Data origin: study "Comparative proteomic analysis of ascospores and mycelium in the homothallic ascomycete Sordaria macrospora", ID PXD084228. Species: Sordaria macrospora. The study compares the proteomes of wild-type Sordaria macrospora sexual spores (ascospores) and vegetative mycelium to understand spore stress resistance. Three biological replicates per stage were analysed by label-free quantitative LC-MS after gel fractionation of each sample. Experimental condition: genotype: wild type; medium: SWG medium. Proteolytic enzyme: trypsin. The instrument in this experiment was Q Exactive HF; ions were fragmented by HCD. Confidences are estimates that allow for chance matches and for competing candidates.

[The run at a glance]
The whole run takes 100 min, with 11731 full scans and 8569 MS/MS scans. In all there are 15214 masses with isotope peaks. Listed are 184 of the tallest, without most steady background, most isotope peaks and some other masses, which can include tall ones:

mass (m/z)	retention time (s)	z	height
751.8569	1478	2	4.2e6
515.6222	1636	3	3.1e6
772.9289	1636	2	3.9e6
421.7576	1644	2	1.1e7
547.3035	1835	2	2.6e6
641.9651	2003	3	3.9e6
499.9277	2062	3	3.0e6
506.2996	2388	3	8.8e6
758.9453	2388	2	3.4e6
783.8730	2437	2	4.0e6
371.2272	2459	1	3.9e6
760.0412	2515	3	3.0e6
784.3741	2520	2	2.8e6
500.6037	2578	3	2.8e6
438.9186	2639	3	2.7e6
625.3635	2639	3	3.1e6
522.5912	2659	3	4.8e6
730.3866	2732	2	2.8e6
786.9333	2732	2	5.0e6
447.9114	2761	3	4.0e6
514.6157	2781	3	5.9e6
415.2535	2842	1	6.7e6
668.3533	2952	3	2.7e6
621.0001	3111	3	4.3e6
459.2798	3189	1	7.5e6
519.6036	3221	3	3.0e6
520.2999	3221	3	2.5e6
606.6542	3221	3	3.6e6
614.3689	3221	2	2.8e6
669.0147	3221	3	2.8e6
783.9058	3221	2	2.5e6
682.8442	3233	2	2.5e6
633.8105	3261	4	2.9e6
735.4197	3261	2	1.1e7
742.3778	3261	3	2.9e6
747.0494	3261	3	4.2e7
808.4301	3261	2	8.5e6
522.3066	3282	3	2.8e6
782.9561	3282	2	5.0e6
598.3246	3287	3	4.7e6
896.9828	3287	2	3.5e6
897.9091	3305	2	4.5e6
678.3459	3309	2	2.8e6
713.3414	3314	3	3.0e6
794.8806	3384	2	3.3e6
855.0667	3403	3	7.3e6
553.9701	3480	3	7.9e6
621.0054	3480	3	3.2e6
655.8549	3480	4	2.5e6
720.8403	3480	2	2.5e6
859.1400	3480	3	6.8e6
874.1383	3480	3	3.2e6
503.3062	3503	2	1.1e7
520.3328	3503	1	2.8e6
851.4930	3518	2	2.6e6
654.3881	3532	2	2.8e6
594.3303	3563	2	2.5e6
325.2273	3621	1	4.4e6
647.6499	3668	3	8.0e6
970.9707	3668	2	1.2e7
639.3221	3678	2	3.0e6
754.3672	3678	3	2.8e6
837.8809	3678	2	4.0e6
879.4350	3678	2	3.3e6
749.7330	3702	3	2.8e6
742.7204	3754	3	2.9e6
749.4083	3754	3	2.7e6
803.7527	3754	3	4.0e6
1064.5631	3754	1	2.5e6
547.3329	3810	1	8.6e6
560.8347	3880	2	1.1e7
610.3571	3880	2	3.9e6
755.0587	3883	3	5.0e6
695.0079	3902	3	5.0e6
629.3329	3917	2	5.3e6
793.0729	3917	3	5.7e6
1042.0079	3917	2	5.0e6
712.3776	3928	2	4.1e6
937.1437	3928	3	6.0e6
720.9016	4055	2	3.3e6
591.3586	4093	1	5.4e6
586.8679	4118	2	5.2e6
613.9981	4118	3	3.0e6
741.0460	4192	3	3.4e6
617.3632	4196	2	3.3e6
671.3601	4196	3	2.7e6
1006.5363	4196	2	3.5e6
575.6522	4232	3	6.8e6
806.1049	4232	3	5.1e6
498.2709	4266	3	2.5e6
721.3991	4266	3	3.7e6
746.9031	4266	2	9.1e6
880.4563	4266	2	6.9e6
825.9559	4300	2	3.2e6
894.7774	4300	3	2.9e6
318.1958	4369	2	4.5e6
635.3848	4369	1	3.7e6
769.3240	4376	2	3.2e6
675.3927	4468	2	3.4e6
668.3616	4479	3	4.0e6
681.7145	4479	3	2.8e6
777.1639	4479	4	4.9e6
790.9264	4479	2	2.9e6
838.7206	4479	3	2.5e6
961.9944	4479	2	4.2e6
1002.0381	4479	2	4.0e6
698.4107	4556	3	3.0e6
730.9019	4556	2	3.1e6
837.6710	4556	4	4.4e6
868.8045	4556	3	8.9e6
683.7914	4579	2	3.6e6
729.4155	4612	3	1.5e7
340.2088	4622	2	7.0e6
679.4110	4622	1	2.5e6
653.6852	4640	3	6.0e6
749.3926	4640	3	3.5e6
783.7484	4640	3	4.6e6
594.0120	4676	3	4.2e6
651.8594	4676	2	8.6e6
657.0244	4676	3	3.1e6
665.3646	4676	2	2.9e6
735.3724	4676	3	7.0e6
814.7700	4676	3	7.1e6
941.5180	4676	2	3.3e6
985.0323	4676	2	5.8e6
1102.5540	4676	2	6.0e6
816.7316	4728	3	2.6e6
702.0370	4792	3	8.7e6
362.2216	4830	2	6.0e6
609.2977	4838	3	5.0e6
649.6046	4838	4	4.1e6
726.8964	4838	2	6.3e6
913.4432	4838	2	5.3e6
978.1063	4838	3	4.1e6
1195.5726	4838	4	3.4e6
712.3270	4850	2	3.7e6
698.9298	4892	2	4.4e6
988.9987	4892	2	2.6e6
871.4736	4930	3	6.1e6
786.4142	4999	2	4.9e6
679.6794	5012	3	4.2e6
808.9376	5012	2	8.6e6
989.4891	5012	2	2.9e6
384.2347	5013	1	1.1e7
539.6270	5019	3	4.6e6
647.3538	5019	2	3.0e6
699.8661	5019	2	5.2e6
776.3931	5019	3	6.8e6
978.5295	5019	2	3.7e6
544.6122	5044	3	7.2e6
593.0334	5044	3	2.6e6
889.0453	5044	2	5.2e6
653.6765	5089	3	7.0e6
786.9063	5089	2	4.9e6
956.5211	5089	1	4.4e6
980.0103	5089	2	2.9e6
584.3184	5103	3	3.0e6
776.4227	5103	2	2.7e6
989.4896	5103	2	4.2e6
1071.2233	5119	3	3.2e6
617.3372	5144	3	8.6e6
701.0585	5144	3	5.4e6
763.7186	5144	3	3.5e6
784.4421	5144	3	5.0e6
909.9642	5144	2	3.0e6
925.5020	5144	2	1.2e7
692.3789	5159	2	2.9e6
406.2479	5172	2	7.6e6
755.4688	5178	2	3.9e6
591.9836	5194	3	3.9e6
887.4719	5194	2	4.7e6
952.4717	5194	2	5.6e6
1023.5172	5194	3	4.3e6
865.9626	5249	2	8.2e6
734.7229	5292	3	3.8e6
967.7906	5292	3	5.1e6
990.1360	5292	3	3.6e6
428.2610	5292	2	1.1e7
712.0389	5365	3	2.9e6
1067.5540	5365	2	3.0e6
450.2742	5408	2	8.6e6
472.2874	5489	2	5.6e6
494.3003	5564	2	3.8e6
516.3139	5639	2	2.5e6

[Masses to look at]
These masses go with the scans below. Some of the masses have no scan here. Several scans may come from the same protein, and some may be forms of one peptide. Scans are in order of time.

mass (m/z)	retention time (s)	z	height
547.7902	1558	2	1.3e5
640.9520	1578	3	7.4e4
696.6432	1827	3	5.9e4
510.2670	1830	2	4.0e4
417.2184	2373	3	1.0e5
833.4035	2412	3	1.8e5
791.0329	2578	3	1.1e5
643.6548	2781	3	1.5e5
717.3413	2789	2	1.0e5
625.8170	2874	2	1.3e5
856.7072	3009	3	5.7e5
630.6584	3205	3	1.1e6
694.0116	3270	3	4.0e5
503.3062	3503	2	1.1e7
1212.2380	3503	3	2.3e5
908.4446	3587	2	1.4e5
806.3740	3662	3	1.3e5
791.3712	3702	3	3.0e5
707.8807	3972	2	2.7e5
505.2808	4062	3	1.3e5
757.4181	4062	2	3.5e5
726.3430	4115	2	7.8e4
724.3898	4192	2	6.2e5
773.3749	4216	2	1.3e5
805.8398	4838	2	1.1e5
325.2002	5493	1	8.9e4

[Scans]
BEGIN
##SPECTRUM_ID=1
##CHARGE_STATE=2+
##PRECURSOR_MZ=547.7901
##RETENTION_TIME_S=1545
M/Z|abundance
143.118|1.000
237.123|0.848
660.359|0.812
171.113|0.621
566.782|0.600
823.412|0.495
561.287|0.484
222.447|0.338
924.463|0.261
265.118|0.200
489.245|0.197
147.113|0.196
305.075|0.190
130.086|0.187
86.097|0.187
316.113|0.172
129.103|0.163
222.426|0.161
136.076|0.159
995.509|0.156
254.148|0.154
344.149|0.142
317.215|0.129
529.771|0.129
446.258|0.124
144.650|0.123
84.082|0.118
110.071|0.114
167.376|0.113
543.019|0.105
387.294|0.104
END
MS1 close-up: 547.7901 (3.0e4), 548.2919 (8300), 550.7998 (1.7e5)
Hits:
  VATYVDEAVK, 0.99
From: Serine hydroxymethyltransferase (SMACR_03713, A0A8S9A4H1)
Marked peaks:
84.082	imm. K-NH3
129.103	y1-H2O+
130.086	y1-NH3+
136.076	imm. Y
143.118	a2+
147.113	y1+
171.113	b2+
237.123	int TY-CO
254.148	b3-H2O+
265.118	int TY
316.113	int DEA
317.215	y3+
446.258	y4+
489.245	y9-H2O++
561.287	y5+
660.359	y6+
823.412	y7+
924.463	y8+
995.509	y9+

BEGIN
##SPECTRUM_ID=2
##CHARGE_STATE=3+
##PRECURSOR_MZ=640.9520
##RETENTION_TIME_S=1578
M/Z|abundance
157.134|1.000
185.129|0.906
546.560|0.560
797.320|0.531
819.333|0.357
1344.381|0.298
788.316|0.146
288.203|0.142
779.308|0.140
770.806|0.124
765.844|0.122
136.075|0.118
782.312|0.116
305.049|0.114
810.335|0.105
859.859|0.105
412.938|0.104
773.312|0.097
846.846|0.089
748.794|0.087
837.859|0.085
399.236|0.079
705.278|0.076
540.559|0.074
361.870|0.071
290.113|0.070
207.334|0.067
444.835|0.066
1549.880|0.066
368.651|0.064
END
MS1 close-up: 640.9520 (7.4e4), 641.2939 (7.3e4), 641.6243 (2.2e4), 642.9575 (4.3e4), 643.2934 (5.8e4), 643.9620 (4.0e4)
Hits: unassigned

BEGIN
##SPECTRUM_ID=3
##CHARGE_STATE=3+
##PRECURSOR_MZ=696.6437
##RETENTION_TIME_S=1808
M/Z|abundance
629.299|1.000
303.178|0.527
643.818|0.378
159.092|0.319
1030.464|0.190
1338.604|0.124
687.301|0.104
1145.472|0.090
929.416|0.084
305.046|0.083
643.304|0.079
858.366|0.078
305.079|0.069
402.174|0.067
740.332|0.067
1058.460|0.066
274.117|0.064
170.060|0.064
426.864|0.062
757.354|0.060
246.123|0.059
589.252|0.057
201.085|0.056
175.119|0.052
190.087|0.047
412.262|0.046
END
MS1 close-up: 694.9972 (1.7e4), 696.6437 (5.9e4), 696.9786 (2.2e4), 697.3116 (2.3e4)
Hits:
  TYHGDIGNAESWQPNDQR, 0.99
From: S-adenosyl-L-methionine-dependent methyltransferase (SMACR_09972, A0A8S8ZF70)
Marked peaks:
159.092	imm. W
175.119	y1+
201.085	int AE
246.123	int SW-CO
274.117	int SW
303.178	y2+
402.174	b3+
629.299	y5+
687.301	b6+
740.332	y6-NH3+
757.354	y6+
858.366	b8+
929.416	b9+
1030.464	y8+
1058.460	b10+
1145.472	b11+

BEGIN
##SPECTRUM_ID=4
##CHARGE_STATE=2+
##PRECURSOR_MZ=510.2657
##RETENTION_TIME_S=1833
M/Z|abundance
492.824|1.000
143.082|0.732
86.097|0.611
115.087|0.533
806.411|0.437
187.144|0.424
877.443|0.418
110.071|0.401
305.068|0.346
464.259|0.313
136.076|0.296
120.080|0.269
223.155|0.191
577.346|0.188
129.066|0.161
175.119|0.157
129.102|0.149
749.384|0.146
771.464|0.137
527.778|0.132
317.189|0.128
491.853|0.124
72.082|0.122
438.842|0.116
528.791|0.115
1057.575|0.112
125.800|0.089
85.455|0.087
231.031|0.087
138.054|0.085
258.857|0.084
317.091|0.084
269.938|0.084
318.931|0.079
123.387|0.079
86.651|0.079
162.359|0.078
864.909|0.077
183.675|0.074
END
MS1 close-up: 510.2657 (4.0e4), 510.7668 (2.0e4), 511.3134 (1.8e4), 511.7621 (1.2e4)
Hits:
  AAAGGDLFAAR, 0.99
From: Pyruvate decarboxylase (SMACR_04539, A0A8S8ZR47)
Marked peaks:
86.097	imm. L/I
115.087	a2+
120.080	imm. F
129.066	int AG
143.082	b2+
175.119	y1+
317.189	y3+
464.259	y4+
577.346	y5+
749.384	y7+
806.411	y8+
877.443	y9+

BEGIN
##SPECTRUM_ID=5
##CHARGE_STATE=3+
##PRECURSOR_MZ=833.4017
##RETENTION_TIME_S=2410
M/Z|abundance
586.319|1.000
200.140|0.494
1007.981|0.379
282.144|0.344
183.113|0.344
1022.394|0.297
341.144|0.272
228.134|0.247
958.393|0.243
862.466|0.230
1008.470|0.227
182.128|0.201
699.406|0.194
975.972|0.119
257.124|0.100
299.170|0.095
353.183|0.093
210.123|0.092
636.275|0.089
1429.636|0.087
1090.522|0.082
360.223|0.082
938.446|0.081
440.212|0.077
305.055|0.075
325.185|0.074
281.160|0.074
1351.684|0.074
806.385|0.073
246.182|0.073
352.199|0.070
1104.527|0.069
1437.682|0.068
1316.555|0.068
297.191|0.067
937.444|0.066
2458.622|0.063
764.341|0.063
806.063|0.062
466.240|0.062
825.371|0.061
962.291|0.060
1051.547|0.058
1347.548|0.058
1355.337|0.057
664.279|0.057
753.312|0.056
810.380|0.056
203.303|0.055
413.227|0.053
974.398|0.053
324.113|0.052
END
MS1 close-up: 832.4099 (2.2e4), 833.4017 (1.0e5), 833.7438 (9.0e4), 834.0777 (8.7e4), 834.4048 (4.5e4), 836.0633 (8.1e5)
Hits:
  QVAANPDDQAHGM(+15.99)TAIYLPENVK, 0.90
From: alanine--glyoxylate transaminase (SMACR_02504, A0A8S8ZFM6)
Marked peaks:
200.140	a2+
210.123	b2-H2O+
228.134	b2+
246.182	y2+
257.124	int AAN
281.160	b3-H2O+
282.144	b3-NH3+
299.170	b3+
341.144	int PEN
352.199	b4-H2O+
353.183	b4-NH3+
360.223	y3+
440.212	int PENV
466.240	b5-H2O+
586.319	y5+
699.406	y6+
753.312	b15-H2O++
862.466	y7+
1007.981	y18++
1351.684	y12+

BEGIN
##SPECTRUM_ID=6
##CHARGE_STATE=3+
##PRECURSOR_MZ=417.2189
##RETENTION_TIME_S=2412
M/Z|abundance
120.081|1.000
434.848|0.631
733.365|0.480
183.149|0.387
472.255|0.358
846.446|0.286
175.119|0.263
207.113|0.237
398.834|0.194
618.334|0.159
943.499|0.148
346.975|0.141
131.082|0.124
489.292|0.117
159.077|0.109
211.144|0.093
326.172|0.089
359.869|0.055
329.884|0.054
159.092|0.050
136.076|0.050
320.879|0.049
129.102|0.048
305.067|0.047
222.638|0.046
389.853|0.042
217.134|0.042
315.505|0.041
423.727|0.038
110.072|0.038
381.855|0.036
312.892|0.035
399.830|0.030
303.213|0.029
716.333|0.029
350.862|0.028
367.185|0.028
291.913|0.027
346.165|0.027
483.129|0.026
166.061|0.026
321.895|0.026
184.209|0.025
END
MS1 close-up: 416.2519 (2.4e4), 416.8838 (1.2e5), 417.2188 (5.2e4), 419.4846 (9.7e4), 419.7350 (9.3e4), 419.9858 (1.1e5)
Hits:
  ASFPLDEWKR picked at isotope +1, 0.90
From: Uncharacterized protein (SMACR_02671, A0A8S9A356)
Marked peaks:
120.081	imm. F
131.082	a2+
159.077	b2+
159.092	imm. W
175.119	y1+
183.149	int PL-CO
211.144	int PL
303.213	y2+
326.172	int PLD
367.185	y5++
423.727	y6++
472.255	y7++
489.292	y3+
618.334	y4+
716.333	y5-NH3+
733.365	y5+
846.446	y6+
943.499	y7+

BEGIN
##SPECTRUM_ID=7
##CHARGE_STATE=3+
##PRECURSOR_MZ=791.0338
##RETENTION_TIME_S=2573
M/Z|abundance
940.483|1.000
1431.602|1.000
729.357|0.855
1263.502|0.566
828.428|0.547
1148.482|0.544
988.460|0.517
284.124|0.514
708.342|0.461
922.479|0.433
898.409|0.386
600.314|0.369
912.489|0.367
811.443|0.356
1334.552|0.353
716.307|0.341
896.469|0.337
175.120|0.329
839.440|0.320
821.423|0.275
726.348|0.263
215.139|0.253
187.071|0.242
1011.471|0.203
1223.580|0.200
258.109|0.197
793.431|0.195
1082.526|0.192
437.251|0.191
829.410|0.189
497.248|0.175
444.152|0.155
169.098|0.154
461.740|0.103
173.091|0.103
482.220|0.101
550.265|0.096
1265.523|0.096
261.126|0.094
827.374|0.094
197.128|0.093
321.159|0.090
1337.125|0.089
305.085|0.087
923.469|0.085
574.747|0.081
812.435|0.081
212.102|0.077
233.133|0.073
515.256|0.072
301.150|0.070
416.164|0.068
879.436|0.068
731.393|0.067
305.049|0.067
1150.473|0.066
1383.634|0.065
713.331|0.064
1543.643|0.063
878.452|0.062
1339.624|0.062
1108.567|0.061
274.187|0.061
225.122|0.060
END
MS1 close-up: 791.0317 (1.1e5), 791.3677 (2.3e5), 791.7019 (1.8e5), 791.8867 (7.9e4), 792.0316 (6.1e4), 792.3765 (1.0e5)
Hits:
  EAGTRPNITPADC(+57.02)C(+57.02)VEYYVR, 0.99
From: Peptidase M20 dimerisation domain-containing protein (SMACR_05132, A0A8S8ZRJ3)
Marked peaks:
169.098	int PA
173.091	a2+
175.120	y1+
187.071	int AD
197.128	int IT-H2O
212.102	int PN
215.139	int IT
258.109	b3+
274.187	y2+
284.124	int PAD
437.251	y3+
444.152	int PADC(+57.02)
461.740	b9-H2O++
497.248	b5-H2O+
515.256	b5+
574.747	y8++
600.314	y4+
708.342	b7-H2O+
716.307	y11++
726.348	b7+
729.357	y5+
811.443	a8+
821.423	b8-H2O+
828.428	y6+
839.440	b8+
912.489	a9+
922.479	b9-H2O+
923.469	b9-NH3+
940.483	b9+
988.460	y7+
1108.567	b11+
1148.482	y8+
1223.580	b12+
1263.502	y9+
1334.552	y10+
1383.634	b13+
1431.602	y11+
1543.643	b14+

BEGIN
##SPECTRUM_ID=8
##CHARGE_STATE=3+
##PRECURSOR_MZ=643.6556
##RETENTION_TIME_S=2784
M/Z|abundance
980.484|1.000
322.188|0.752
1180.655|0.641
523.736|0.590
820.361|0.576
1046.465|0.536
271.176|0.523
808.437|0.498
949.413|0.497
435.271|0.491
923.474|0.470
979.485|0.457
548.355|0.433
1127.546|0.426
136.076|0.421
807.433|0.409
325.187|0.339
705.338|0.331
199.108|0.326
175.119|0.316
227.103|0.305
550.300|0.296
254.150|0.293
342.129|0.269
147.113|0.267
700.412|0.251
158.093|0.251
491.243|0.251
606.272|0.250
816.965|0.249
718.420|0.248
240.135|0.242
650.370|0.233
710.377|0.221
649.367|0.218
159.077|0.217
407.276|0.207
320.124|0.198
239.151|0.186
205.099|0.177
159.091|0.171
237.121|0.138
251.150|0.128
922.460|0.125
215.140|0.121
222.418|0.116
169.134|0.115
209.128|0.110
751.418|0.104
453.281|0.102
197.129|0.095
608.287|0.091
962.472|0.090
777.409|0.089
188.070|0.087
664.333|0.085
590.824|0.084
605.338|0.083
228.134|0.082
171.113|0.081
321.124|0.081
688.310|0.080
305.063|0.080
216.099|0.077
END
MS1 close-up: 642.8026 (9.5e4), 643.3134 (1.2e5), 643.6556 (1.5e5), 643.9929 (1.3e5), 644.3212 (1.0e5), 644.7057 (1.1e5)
Hits:
  IAHLLSTFPEDVDNTEK, 0.99
From: Uncharacterized protein (SMACR_03939, A0A8S9A350)
Marked peaks:
147.113	y1+
237.121	y4-H2O++
322.188	b3+
342.129	int PED
407.276	a4+
435.271	b4+
491.243	y4+
523.736	y9++
548.355	b5+
606.272	y5+
688.310	y6-NH3+
705.338	y6+
718.420	b7-H2O+
820.361	y7+
949.413	y8+
1046.465	y9+

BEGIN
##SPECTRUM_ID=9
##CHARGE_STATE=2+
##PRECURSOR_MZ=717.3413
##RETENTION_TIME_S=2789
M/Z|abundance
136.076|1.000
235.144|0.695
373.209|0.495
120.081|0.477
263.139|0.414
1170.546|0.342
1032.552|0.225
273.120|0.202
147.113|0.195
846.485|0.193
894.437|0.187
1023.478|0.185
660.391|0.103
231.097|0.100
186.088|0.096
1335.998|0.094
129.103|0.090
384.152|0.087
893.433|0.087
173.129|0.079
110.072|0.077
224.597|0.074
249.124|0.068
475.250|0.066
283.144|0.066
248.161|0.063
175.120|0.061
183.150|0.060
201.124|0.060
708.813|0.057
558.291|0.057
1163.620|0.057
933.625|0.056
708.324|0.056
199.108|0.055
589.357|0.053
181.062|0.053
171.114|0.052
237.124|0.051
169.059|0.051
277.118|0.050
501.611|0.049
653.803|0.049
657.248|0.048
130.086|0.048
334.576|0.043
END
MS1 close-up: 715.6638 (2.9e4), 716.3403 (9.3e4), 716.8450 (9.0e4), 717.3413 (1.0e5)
Hits: unassigned

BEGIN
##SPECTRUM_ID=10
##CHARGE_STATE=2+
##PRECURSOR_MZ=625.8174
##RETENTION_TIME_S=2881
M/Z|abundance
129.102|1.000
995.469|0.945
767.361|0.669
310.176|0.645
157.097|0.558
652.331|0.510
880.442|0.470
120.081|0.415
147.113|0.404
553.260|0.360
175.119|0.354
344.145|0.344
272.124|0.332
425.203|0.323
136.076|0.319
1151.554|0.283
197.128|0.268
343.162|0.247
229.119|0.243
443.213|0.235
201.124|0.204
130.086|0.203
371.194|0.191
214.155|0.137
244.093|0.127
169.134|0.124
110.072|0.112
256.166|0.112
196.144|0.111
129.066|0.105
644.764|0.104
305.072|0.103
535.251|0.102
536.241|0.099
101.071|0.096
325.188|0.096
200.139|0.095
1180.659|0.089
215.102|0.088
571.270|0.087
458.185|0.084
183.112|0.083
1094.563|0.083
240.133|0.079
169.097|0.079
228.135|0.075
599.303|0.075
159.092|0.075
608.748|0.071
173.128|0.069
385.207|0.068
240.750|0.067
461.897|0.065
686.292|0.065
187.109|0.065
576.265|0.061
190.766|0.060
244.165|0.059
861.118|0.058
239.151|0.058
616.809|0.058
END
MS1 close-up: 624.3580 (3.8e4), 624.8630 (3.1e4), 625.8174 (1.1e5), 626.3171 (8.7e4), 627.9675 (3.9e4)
Hits:
  VGVDLDVQDYK, 0.99
From: 2-isopropylmalate synthase (SMACR_05453, A0A8S8ZLV2)
Marked peaks:
101.071	imm. Q
129.102	a2+
130.086	y1-NH3+
136.076	imm. Y
147.113	y1+
157.097	b2+
187.109	int VD-CO
200.139	int VQ-CO
201.124	int DL-CO
215.102	int VD
228.135	int VQ
229.119	int DL
244.093	int QD
256.166	b3+
272.124	int GVD
310.176	y2+
343.162	int DVQ
344.145	int DLD
371.194	b4+
385.207	int GVDL
425.203	y3+
443.213	int VDLD
458.185	int DVQD
535.251	y4-H2O+
536.241	y4-NH3+
553.260	y4+
599.303	b6+
616.809	p-H2O++
652.331	y5+
767.361	y6+
880.442	y7+
995.469	y8+
1151.554	y10+

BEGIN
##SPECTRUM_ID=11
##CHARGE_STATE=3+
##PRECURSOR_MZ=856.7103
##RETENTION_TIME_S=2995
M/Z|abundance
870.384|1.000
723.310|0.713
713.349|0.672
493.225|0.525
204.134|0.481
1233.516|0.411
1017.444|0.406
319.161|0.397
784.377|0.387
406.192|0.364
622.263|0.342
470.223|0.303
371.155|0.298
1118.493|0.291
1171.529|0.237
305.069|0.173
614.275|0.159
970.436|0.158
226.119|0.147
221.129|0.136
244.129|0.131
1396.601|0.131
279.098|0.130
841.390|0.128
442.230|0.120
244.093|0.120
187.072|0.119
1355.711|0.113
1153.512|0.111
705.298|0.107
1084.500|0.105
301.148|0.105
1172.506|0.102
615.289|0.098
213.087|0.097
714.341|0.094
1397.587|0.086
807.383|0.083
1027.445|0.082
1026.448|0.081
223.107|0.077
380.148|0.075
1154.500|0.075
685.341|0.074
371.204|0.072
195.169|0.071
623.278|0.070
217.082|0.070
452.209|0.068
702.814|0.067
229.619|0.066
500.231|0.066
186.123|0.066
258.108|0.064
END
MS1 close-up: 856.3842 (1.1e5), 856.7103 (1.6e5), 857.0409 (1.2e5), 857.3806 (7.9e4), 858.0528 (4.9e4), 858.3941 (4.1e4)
Hits: no confident match

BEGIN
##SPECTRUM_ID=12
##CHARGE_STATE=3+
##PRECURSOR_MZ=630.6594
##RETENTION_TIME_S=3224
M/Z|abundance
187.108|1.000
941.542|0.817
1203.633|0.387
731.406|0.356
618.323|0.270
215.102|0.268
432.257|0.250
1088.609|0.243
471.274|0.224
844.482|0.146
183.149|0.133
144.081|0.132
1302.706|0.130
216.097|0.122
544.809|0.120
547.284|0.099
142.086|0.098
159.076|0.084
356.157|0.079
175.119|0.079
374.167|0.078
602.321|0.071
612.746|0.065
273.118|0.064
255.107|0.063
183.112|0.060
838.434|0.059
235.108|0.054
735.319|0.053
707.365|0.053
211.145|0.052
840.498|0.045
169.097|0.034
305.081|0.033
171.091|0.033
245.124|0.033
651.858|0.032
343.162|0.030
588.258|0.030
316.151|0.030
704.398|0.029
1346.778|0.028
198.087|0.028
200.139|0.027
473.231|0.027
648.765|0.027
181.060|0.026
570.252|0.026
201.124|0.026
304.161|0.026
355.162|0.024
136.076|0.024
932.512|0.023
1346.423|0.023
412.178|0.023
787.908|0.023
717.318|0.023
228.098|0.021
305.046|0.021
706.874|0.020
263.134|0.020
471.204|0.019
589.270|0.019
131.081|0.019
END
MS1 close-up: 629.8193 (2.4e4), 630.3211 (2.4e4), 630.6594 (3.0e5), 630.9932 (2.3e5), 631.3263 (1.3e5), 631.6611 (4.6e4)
Hits:
  DVTGSQVDFPIIADKER, 0.99
From: Thioredoxin domain-containing protein (SMACR_07435, A0A8S8ZLW2)
Marked peaks:
131.081	int TG-CO
159.076	int TG
175.119	y1+
183.112	int VT-H2O
183.149	int PI-CO
187.108	a2+
198.087	int SQ-H2O
201.124	int VT
211.145	int PI
215.102	b2+
216.097	int SQ
255.107	int GSQ-H2O
273.118	int GSQ
304.161	y2+
316.151	b3+
343.162	int QVD
355.162	b4-H2O+
374.167	int TGSQ
432.257	y3+
471.274	y8++
544.809	y9++
547.284	y4+
570.252	b6-H2O+
588.258	b6+
602.321	y10++
618.323	y5+
651.858	y11++
706.874	y12-H2O++
707.365	y12-NH3++
731.406	y6+
787.908	y14++
838.434	y15++
844.482	y7+
941.542	y8+
1088.609	y9+
1203.633	y10+
1302.706	y11+

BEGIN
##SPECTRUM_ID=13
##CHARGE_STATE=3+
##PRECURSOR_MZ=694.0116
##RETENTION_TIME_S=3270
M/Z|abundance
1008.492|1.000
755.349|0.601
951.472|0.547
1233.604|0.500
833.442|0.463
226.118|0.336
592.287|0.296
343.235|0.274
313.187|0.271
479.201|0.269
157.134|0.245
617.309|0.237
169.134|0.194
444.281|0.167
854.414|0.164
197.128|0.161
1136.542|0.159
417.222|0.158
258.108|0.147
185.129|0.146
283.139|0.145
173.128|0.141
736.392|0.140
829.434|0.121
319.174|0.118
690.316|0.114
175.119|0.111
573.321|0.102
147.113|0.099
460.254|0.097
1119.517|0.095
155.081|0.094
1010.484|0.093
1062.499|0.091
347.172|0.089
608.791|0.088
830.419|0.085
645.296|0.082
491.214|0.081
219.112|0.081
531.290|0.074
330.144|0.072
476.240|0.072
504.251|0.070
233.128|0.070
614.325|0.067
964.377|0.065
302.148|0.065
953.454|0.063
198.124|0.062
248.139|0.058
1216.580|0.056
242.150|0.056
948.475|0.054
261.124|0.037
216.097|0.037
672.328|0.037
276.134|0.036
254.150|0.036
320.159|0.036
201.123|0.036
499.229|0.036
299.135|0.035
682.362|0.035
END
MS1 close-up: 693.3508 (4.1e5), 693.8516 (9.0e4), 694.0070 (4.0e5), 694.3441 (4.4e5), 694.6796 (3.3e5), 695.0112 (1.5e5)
Hits:
  ALQFATSQPQGPVYLC(+57.02)GSR, 0.99
From: Pyruvate decarboxylase (SMACR_04539, A0A8S8ZR47)
Marked peaks:
155.081	int GP
157.134	a2+
169.134	int PV-CO
175.119	y1+
185.129	b2+
197.128	int PV
198.124	int QP-CO
216.097	int SQ
219.112	int FA
226.118	int QP
242.150	int LQ
248.139	int QF-CO
254.150	int GPV
276.134	int QF
283.139	int PQG
302.148	y3-NH3+
313.187	b3+
319.174	y3+
320.159	int FAT
347.172	int QFA
460.254	b4+
476.240	y8++
479.201	y4+
531.290	b5+
592.287	y5+
608.791	y11-NH3++
614.325	b6-H2O+
617.309	y11++
672.328	y12-H2O++
755.349	y6+
854.414	y7+
951.472	y8+
1008.492	y9+
1119.517	y10-NH3+
1136.542	y10+
1216.580	y11-NH3+
1233.604	y11+
Likely interfering peptide: AGEIENFTGVNDPYETPVK/3 at m/z 694.00, with y1+ 147.113, b3+ 258.108, y3+ 343.235, y4+ 444.281, y5+ 573.321, y6+ 736.392, y7+ 833.442

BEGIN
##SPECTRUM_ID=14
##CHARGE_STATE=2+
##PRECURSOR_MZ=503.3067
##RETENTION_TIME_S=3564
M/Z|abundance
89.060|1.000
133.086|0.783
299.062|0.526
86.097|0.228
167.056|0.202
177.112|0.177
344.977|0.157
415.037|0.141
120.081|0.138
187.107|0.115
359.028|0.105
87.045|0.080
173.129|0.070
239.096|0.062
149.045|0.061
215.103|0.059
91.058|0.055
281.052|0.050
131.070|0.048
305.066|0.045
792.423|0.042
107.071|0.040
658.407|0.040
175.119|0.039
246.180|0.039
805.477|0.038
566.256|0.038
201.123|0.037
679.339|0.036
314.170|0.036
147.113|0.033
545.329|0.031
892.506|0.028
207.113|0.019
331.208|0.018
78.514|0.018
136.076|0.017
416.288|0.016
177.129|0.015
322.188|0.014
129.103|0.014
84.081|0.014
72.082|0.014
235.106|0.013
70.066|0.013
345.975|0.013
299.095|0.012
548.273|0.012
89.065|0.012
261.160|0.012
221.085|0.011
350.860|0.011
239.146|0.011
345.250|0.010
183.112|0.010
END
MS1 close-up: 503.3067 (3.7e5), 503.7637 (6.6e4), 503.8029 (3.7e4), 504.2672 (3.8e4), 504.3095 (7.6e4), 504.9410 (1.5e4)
Hits:
  LSFLEAVVK, 0.99
From: PCI domain-containing protein (SMACR_03510, A0A8S8ZHX5)
Marked peaks:
72.082	imm. V
84.081	imm. K-NH3
86.097	imm. L/I
120.081	imm. F
129.103	y1-H2O+
147.113	y1+
173.129	a2+
183.112	b2-H2O+
201.123	b2+
246.180	y2+
345.250	y3+
416.288	y4+
545.329	y5+
658.407	y6+
805.477	y7+
892.506	y8+

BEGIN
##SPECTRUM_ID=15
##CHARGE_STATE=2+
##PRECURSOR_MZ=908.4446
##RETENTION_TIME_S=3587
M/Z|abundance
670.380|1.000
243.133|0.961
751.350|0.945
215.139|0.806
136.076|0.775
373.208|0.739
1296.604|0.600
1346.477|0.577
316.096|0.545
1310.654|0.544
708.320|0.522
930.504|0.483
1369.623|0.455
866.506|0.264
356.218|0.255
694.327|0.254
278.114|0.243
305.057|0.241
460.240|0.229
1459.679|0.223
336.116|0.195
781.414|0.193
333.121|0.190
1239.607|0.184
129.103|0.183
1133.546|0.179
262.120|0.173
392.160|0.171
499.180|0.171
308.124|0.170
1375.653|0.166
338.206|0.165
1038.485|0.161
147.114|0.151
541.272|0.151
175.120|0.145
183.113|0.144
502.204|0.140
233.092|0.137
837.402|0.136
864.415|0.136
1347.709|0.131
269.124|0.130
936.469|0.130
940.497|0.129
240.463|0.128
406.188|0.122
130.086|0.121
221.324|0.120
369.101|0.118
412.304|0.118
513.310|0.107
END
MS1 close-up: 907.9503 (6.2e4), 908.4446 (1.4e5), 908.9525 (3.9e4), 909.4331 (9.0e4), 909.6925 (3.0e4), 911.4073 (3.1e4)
Hits:
  YNNIADLEEVLEAHGK picked at isotope +1, 0.70
From: Ornithine aminotransferase (SMACR_02234, A0A8S8ZBE3), if the peptide is right
Marked peaks:
129.103	y1-H2O+
130.086	y1-NH3+
136.076	imm. Y
147.114	y1+
278.114	b2+
392.160	b3+
541.272	y5+
1239.607	y11+
1310.654	y12+

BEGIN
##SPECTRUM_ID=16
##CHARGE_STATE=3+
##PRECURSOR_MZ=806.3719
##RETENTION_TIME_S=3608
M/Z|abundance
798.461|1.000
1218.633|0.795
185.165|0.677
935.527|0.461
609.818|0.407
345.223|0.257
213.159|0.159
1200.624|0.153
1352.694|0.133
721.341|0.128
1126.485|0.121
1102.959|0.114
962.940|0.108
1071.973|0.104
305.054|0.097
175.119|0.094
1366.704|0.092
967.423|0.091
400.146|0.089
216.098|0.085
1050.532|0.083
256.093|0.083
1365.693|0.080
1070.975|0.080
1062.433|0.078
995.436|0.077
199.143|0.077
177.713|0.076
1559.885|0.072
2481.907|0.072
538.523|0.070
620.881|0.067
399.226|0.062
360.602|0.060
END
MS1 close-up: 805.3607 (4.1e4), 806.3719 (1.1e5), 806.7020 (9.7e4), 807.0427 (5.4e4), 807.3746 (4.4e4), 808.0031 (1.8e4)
Hits:
  VLDTGGSDM(+15.99)C(+57.02)FPADHPGWLGLR, 0.90
From: Pyruvate decarboxylase (SMACR_04539, A0A8S8ZR47)
Marked peaks:
175.119	y1+
185.165	a2+
213.159	b2+
216.098	int TGG
345.223	y3+
609.818	y11++
798.461	y7+
935.527	y8+
1050.532	y9+
1070.975	y20-CH4SO++
1102.959	y20++
1200.624	y11-H2O+
1218.633	y11+
1365.693	y12+
1366.704	y12+ isotope

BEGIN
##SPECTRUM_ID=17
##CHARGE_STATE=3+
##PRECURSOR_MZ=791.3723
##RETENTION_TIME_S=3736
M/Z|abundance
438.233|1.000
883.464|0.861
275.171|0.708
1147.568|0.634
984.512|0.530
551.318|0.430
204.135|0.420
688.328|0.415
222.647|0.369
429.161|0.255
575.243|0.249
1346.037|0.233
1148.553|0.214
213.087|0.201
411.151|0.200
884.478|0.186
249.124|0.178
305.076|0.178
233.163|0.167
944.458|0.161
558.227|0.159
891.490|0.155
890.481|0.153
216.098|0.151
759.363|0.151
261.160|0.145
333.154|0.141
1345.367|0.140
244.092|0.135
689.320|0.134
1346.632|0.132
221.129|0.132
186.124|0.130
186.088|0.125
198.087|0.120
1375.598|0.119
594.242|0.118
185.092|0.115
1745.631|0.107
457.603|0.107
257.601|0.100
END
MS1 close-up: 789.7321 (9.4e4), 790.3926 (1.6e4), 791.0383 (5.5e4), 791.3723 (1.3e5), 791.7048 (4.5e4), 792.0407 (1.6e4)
Hits: unknown

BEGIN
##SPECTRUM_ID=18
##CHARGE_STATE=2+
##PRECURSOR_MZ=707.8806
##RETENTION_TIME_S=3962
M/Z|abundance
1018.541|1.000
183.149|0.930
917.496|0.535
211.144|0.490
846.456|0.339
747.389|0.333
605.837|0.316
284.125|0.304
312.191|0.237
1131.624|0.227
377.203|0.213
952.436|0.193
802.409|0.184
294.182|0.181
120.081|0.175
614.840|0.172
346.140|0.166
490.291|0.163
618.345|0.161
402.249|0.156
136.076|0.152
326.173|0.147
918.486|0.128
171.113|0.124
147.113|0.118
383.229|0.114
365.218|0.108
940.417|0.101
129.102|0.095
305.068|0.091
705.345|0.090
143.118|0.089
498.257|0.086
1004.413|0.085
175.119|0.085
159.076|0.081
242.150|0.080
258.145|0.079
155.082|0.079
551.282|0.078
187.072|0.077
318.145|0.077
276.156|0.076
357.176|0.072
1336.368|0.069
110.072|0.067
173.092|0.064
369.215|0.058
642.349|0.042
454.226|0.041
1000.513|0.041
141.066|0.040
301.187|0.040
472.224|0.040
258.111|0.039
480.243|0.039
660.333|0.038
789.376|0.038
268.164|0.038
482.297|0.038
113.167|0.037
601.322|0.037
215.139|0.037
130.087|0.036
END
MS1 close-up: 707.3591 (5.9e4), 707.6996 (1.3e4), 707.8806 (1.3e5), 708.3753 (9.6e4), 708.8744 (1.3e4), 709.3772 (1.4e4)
Hits:
  ADPLTAVEQLTEK, 0.99
From: Pyruvate decarboxylase (SMACR_04539, A0A8S8ZR47)
Marked peaks:
129.102	y1-H2O+
130.087	y1-NH3+
143.118	int AV-CO
147.113	y1+
155.082	int TA-H2O
159.076	a2+
171.113	int AV
173.092	int TA
183.149	int PL-CO
187.072	b2+
211.144	int PL
215.139	int LT
242.150	int QL
258.145	y2-H2O+
276.156	y2+
284.125	b3+
294.182	int PLT-H2O
312.191	int PLT
326.173	int DPL
357.176	int VEQ
377.203	y3+
383.229	int PLTA
480.243	b5-H2O+
482.297	int PLTAV
490.291	y4+
498.257	b5+
551.282	b6-H2O+
601.322	y5-NH3+
605.837	y11-H2O++
614.840	y11++
618.345	y5+
747.389	y6+
846.456	y7+
917.496	y8+
1018.541	y9+
1131.624	y10+

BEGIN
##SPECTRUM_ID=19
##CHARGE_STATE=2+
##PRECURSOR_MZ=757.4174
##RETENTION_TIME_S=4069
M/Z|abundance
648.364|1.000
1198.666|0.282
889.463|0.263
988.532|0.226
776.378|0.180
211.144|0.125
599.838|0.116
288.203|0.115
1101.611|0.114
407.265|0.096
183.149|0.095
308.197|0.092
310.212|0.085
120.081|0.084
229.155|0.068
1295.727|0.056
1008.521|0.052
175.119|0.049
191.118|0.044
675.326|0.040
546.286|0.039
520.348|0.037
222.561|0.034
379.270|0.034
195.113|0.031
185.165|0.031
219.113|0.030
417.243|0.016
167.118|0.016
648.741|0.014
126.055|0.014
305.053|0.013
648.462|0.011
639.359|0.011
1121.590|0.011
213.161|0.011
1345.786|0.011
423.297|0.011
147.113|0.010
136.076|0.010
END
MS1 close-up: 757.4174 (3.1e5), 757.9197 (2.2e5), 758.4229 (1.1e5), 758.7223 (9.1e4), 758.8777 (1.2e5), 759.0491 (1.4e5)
Hits:
  FAPPLVITEEELR, 0.99
From: Ornithine aminotransferase (SMACR_02234, A0A8S8ZBE3)
Marked peaks:
120.081	imm. F
167.118	int PP-CO
175.119	y1+
183.149	int PL-CO
185.165	int LV-CO
191.118	a2+
195.113	int PP
211.144	int PL
213.161	int LV
219.113	b2+
288.203	y2+
308.197	int PPL
310.212	int PLV
407.265	int PPLV
417.243	y3+
423.297	int PLVI
520.348	int PPLVI
546.286	y4+
599.838	y10++
639.359	y11-H2O++
648.364	y11++
675.326	y5+
776.378	y6+
889.463	y7+
988.532	y8+
1101.611	y9+
1198.666	y10+
1295.727	y11+

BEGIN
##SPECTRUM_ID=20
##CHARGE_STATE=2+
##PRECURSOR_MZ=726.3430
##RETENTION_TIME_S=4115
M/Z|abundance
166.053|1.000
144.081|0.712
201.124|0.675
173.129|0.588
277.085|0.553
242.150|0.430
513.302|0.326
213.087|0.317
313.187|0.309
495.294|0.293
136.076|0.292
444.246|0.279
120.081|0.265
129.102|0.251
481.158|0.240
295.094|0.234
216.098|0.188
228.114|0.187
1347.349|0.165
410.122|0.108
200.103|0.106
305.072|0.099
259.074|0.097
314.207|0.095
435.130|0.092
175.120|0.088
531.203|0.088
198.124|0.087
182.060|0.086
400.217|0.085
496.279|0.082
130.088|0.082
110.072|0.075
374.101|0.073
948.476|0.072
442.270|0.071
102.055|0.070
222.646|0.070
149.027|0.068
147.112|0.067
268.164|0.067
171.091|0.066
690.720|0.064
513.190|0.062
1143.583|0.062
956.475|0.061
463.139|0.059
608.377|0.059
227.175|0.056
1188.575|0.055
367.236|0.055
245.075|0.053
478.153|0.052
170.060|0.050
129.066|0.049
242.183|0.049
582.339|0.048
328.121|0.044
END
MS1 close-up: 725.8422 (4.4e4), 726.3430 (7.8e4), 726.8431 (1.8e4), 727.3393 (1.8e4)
Hits:
  SIIQALESQADEM(+15.99) picked at isotope +1, 0.99
From: 2-isopropylmalate synthase (SMACR_05453, A0A8S8ZLV2)
Marked peaks:
102.055	imm. E
166.053	y1+
173.129	a2+
200.103	int QA
201.124	b2+
216.098	int SQ
227.175	int II
242.150	int IQ
245.075	int DE
277.085	y2-H2O+
295.094	y2+
313.187	int IQA
314.207	b3+
410.122	y3+
442.270	b4+
481.158	y4+
495.294	b5-H2O+
496.279	b5-NH3+
513.302	b5+
608.377	b6-H2O+

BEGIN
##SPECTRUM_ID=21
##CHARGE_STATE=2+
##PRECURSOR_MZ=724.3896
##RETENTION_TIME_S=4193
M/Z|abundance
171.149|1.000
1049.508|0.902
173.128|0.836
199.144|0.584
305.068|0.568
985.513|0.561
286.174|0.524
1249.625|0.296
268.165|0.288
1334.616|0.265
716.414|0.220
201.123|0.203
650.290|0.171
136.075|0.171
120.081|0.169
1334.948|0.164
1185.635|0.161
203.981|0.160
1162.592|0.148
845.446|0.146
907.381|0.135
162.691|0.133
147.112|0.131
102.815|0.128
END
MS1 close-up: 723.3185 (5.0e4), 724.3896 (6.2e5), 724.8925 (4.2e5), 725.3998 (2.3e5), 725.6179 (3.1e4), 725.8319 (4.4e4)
Hits:
  VVSIGM(+15.99)EVDELLK, 0.99
From: Alanine--tRNA ligase (ALA1, A0A8S8ZG11)
Marked peaks:
147.112	y1+
171.149	a2+
173.128	int SI-CO
199.144	b2+
201.123	int SI
268.165	b3-H2O+
286.174	b3+
716.414	y6+
845.446	y7+
985.513	y9-CH4SO+
1049.508	y9+
1162.592	y10+
1185.635	y11-CH4SO+
1249.625	y11+

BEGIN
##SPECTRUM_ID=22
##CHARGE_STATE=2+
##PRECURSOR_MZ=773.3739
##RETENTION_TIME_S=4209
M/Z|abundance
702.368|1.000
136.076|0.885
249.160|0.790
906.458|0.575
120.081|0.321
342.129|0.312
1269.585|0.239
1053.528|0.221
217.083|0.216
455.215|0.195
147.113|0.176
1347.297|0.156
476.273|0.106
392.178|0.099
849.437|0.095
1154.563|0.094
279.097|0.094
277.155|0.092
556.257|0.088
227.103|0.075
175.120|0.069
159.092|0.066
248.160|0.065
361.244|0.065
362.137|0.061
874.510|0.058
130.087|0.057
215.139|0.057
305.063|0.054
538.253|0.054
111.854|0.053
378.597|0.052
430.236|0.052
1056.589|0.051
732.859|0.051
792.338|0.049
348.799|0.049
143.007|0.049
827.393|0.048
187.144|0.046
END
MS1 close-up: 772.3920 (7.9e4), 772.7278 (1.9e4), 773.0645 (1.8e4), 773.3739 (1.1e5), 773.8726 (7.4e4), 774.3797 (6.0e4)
Hits:
  LYDTFGFPEDLTK, 0.99
From: Alanine--tRNA ligase (ALA1, A0A8S8ZG11)
Marked peaks:
120.081	imm. F
130.087	y1-NH3+
136.076	imm. Y
147.113	y1+
187.144	int LT-CO
215.139	int LT
217.083	int DT
227.103	int PE
248.160	y2+
249.160	a2+
277.155	b2+
279.097	int YD
342.129	int PED
361.244	y3+
392.178	b3+
455.215	int PEDL
476.273	y4+
556.257	int PEDLT
702.368	y6+
849.437	y7+
906.458	y8+
1053.528	y9+
1154.563	y10+
1269.585	y11+

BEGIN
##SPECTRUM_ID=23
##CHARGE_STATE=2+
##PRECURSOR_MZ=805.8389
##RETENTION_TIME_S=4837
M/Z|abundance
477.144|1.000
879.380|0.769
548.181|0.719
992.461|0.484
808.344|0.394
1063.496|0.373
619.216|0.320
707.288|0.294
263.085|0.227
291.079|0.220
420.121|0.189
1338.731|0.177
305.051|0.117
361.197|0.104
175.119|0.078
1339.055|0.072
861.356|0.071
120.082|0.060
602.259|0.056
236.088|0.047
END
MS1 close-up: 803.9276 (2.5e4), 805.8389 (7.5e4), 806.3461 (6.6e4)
Hits:
  C(+39.99)FEGAALATGC(+57.02)EWR, 0.75
From: Peptidase M20 dimerisation domain-containing protein (SMACR_05132, A0A8S8ZRJ3), if the peptide is right
Marked peaks:
120.082	imm. F
175.119	y1+
263.085	a2+
291.079	b2+
361.197	y2+
420.121	b3+
477.144	b4+
548.181	b5+
619.216	b6+
707.288	y5+
808.344	y6+
861.356	y7-H2O+
879.380	y7+
992.461	y8+
1063.496	y9+

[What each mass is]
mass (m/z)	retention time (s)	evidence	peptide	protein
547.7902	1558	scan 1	VATYVDEAVK	Serine hydroxymethyltransferase (A0A8S9A4H1)
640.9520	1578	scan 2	unknown	-
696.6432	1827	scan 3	TYHGDIGNAESWQPNDQR	S-adenosyl-L-methionine-dependent methyltransferase (A0A8S8ZF70)
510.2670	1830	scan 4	AAAGGDLFAAR	Pyruvate decarboxylase (A0A8S8ZR47)
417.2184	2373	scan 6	ASFPLDEWKR picked at isotope +1	Uncharacterized protein (A0A8S9A356)
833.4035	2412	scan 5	QVAANPDDQAHGM(+15.99)TAIYLPENVK	alanine--glyoxylate transaminase (A0A8S8ZFM6)
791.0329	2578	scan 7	EAGTRPNITPADC(+57.02)C(+57.02)VEYYVR	Peptidase M20 dimerisation domain-containing protein (A0A8S8ZRJ3)
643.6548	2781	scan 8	IAHLLSTFPEDVDNTEK	Uncharacterized protein (A0A8S9A350)
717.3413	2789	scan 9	unknown	-
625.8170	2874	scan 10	VGVDLDVQDYK	2-isopropylmalate synthase (A0A8S8ZLV2)
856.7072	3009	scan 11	unknown	-
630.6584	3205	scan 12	DVTGSQVDFPIIADKER	Thioredoxin domain-containing protein (A0A8S8ZLW2)
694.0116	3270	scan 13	ALQFATSQPQGPVYLC(+57.02)GSR	Pyruvate decarboxylase (A0A8S8ZR47)
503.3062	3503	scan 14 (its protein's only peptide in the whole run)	LSFLEAVVK	PCI domain-containing protein (A0A8S8ZHX5) (rests on one peptide)
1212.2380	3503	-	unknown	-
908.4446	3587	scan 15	YNNIADLEEVLEAHGK picked at isotope +1 (uncertain)	Ornithine aminotransferase (A0A8S8ZBE3), if the peptide is right
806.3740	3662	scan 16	VLDTGGSDM(+15.99)C(+57.02)FPADHPGWLGLR	Pyruvate decarboxylase (A0A8S8ZR47)
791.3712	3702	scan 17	unknown	-
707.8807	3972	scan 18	ADPLTAVEQLTEK	Pyruvate decarboxylase (A0A8S8ZR47)
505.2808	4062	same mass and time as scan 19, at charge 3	FAPPLVITEEELR	Ornithine aminotransferase (A0A8S8ZBE3)
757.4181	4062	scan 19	FAPPLVITEEELR	Ornithine aminotransferase (A0A8S8ZBE3)
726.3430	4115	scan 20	SIIQALESQADEM(+15.99) picked at isotope +1	2-isopropylmalate synthase (A0A8S8ZLV2)
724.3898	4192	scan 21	VVSIGM(+15.99)EVDELLK	ALA1
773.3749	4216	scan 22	LYDTFGFPEDLTK	ALA1
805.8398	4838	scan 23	C(+39.99)FEGAALATGC(+57.02)EWR (uncertain)	Peptidase M20 dimerisation domain-containing protein (A0A8S8ZRJ3), if the peptide is right
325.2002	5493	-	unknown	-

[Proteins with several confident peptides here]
- Scans 4, 13, 16 and 18: 4 peptides of Pyruvate decarboxylase (SMACR_04539, A0A8S8ZR47). These scans cover residues 179-197, 269-290, 350-362 and 564-574 of its 608 residues.
- Scans 10 and 20: 2 peptides of 2-isopropylmalate synthase (SMACR_05453, A0A8S8ZLV2). These scans cover residues 517-527 and 609-621 of its 621 residues.
- Scans 21 and 22: 2 peptides of Alanine--tRNA ligase (ALA1, A0A8S8ZG11). These scans cover residues 561-573 and 834-846 of its 1102 residues.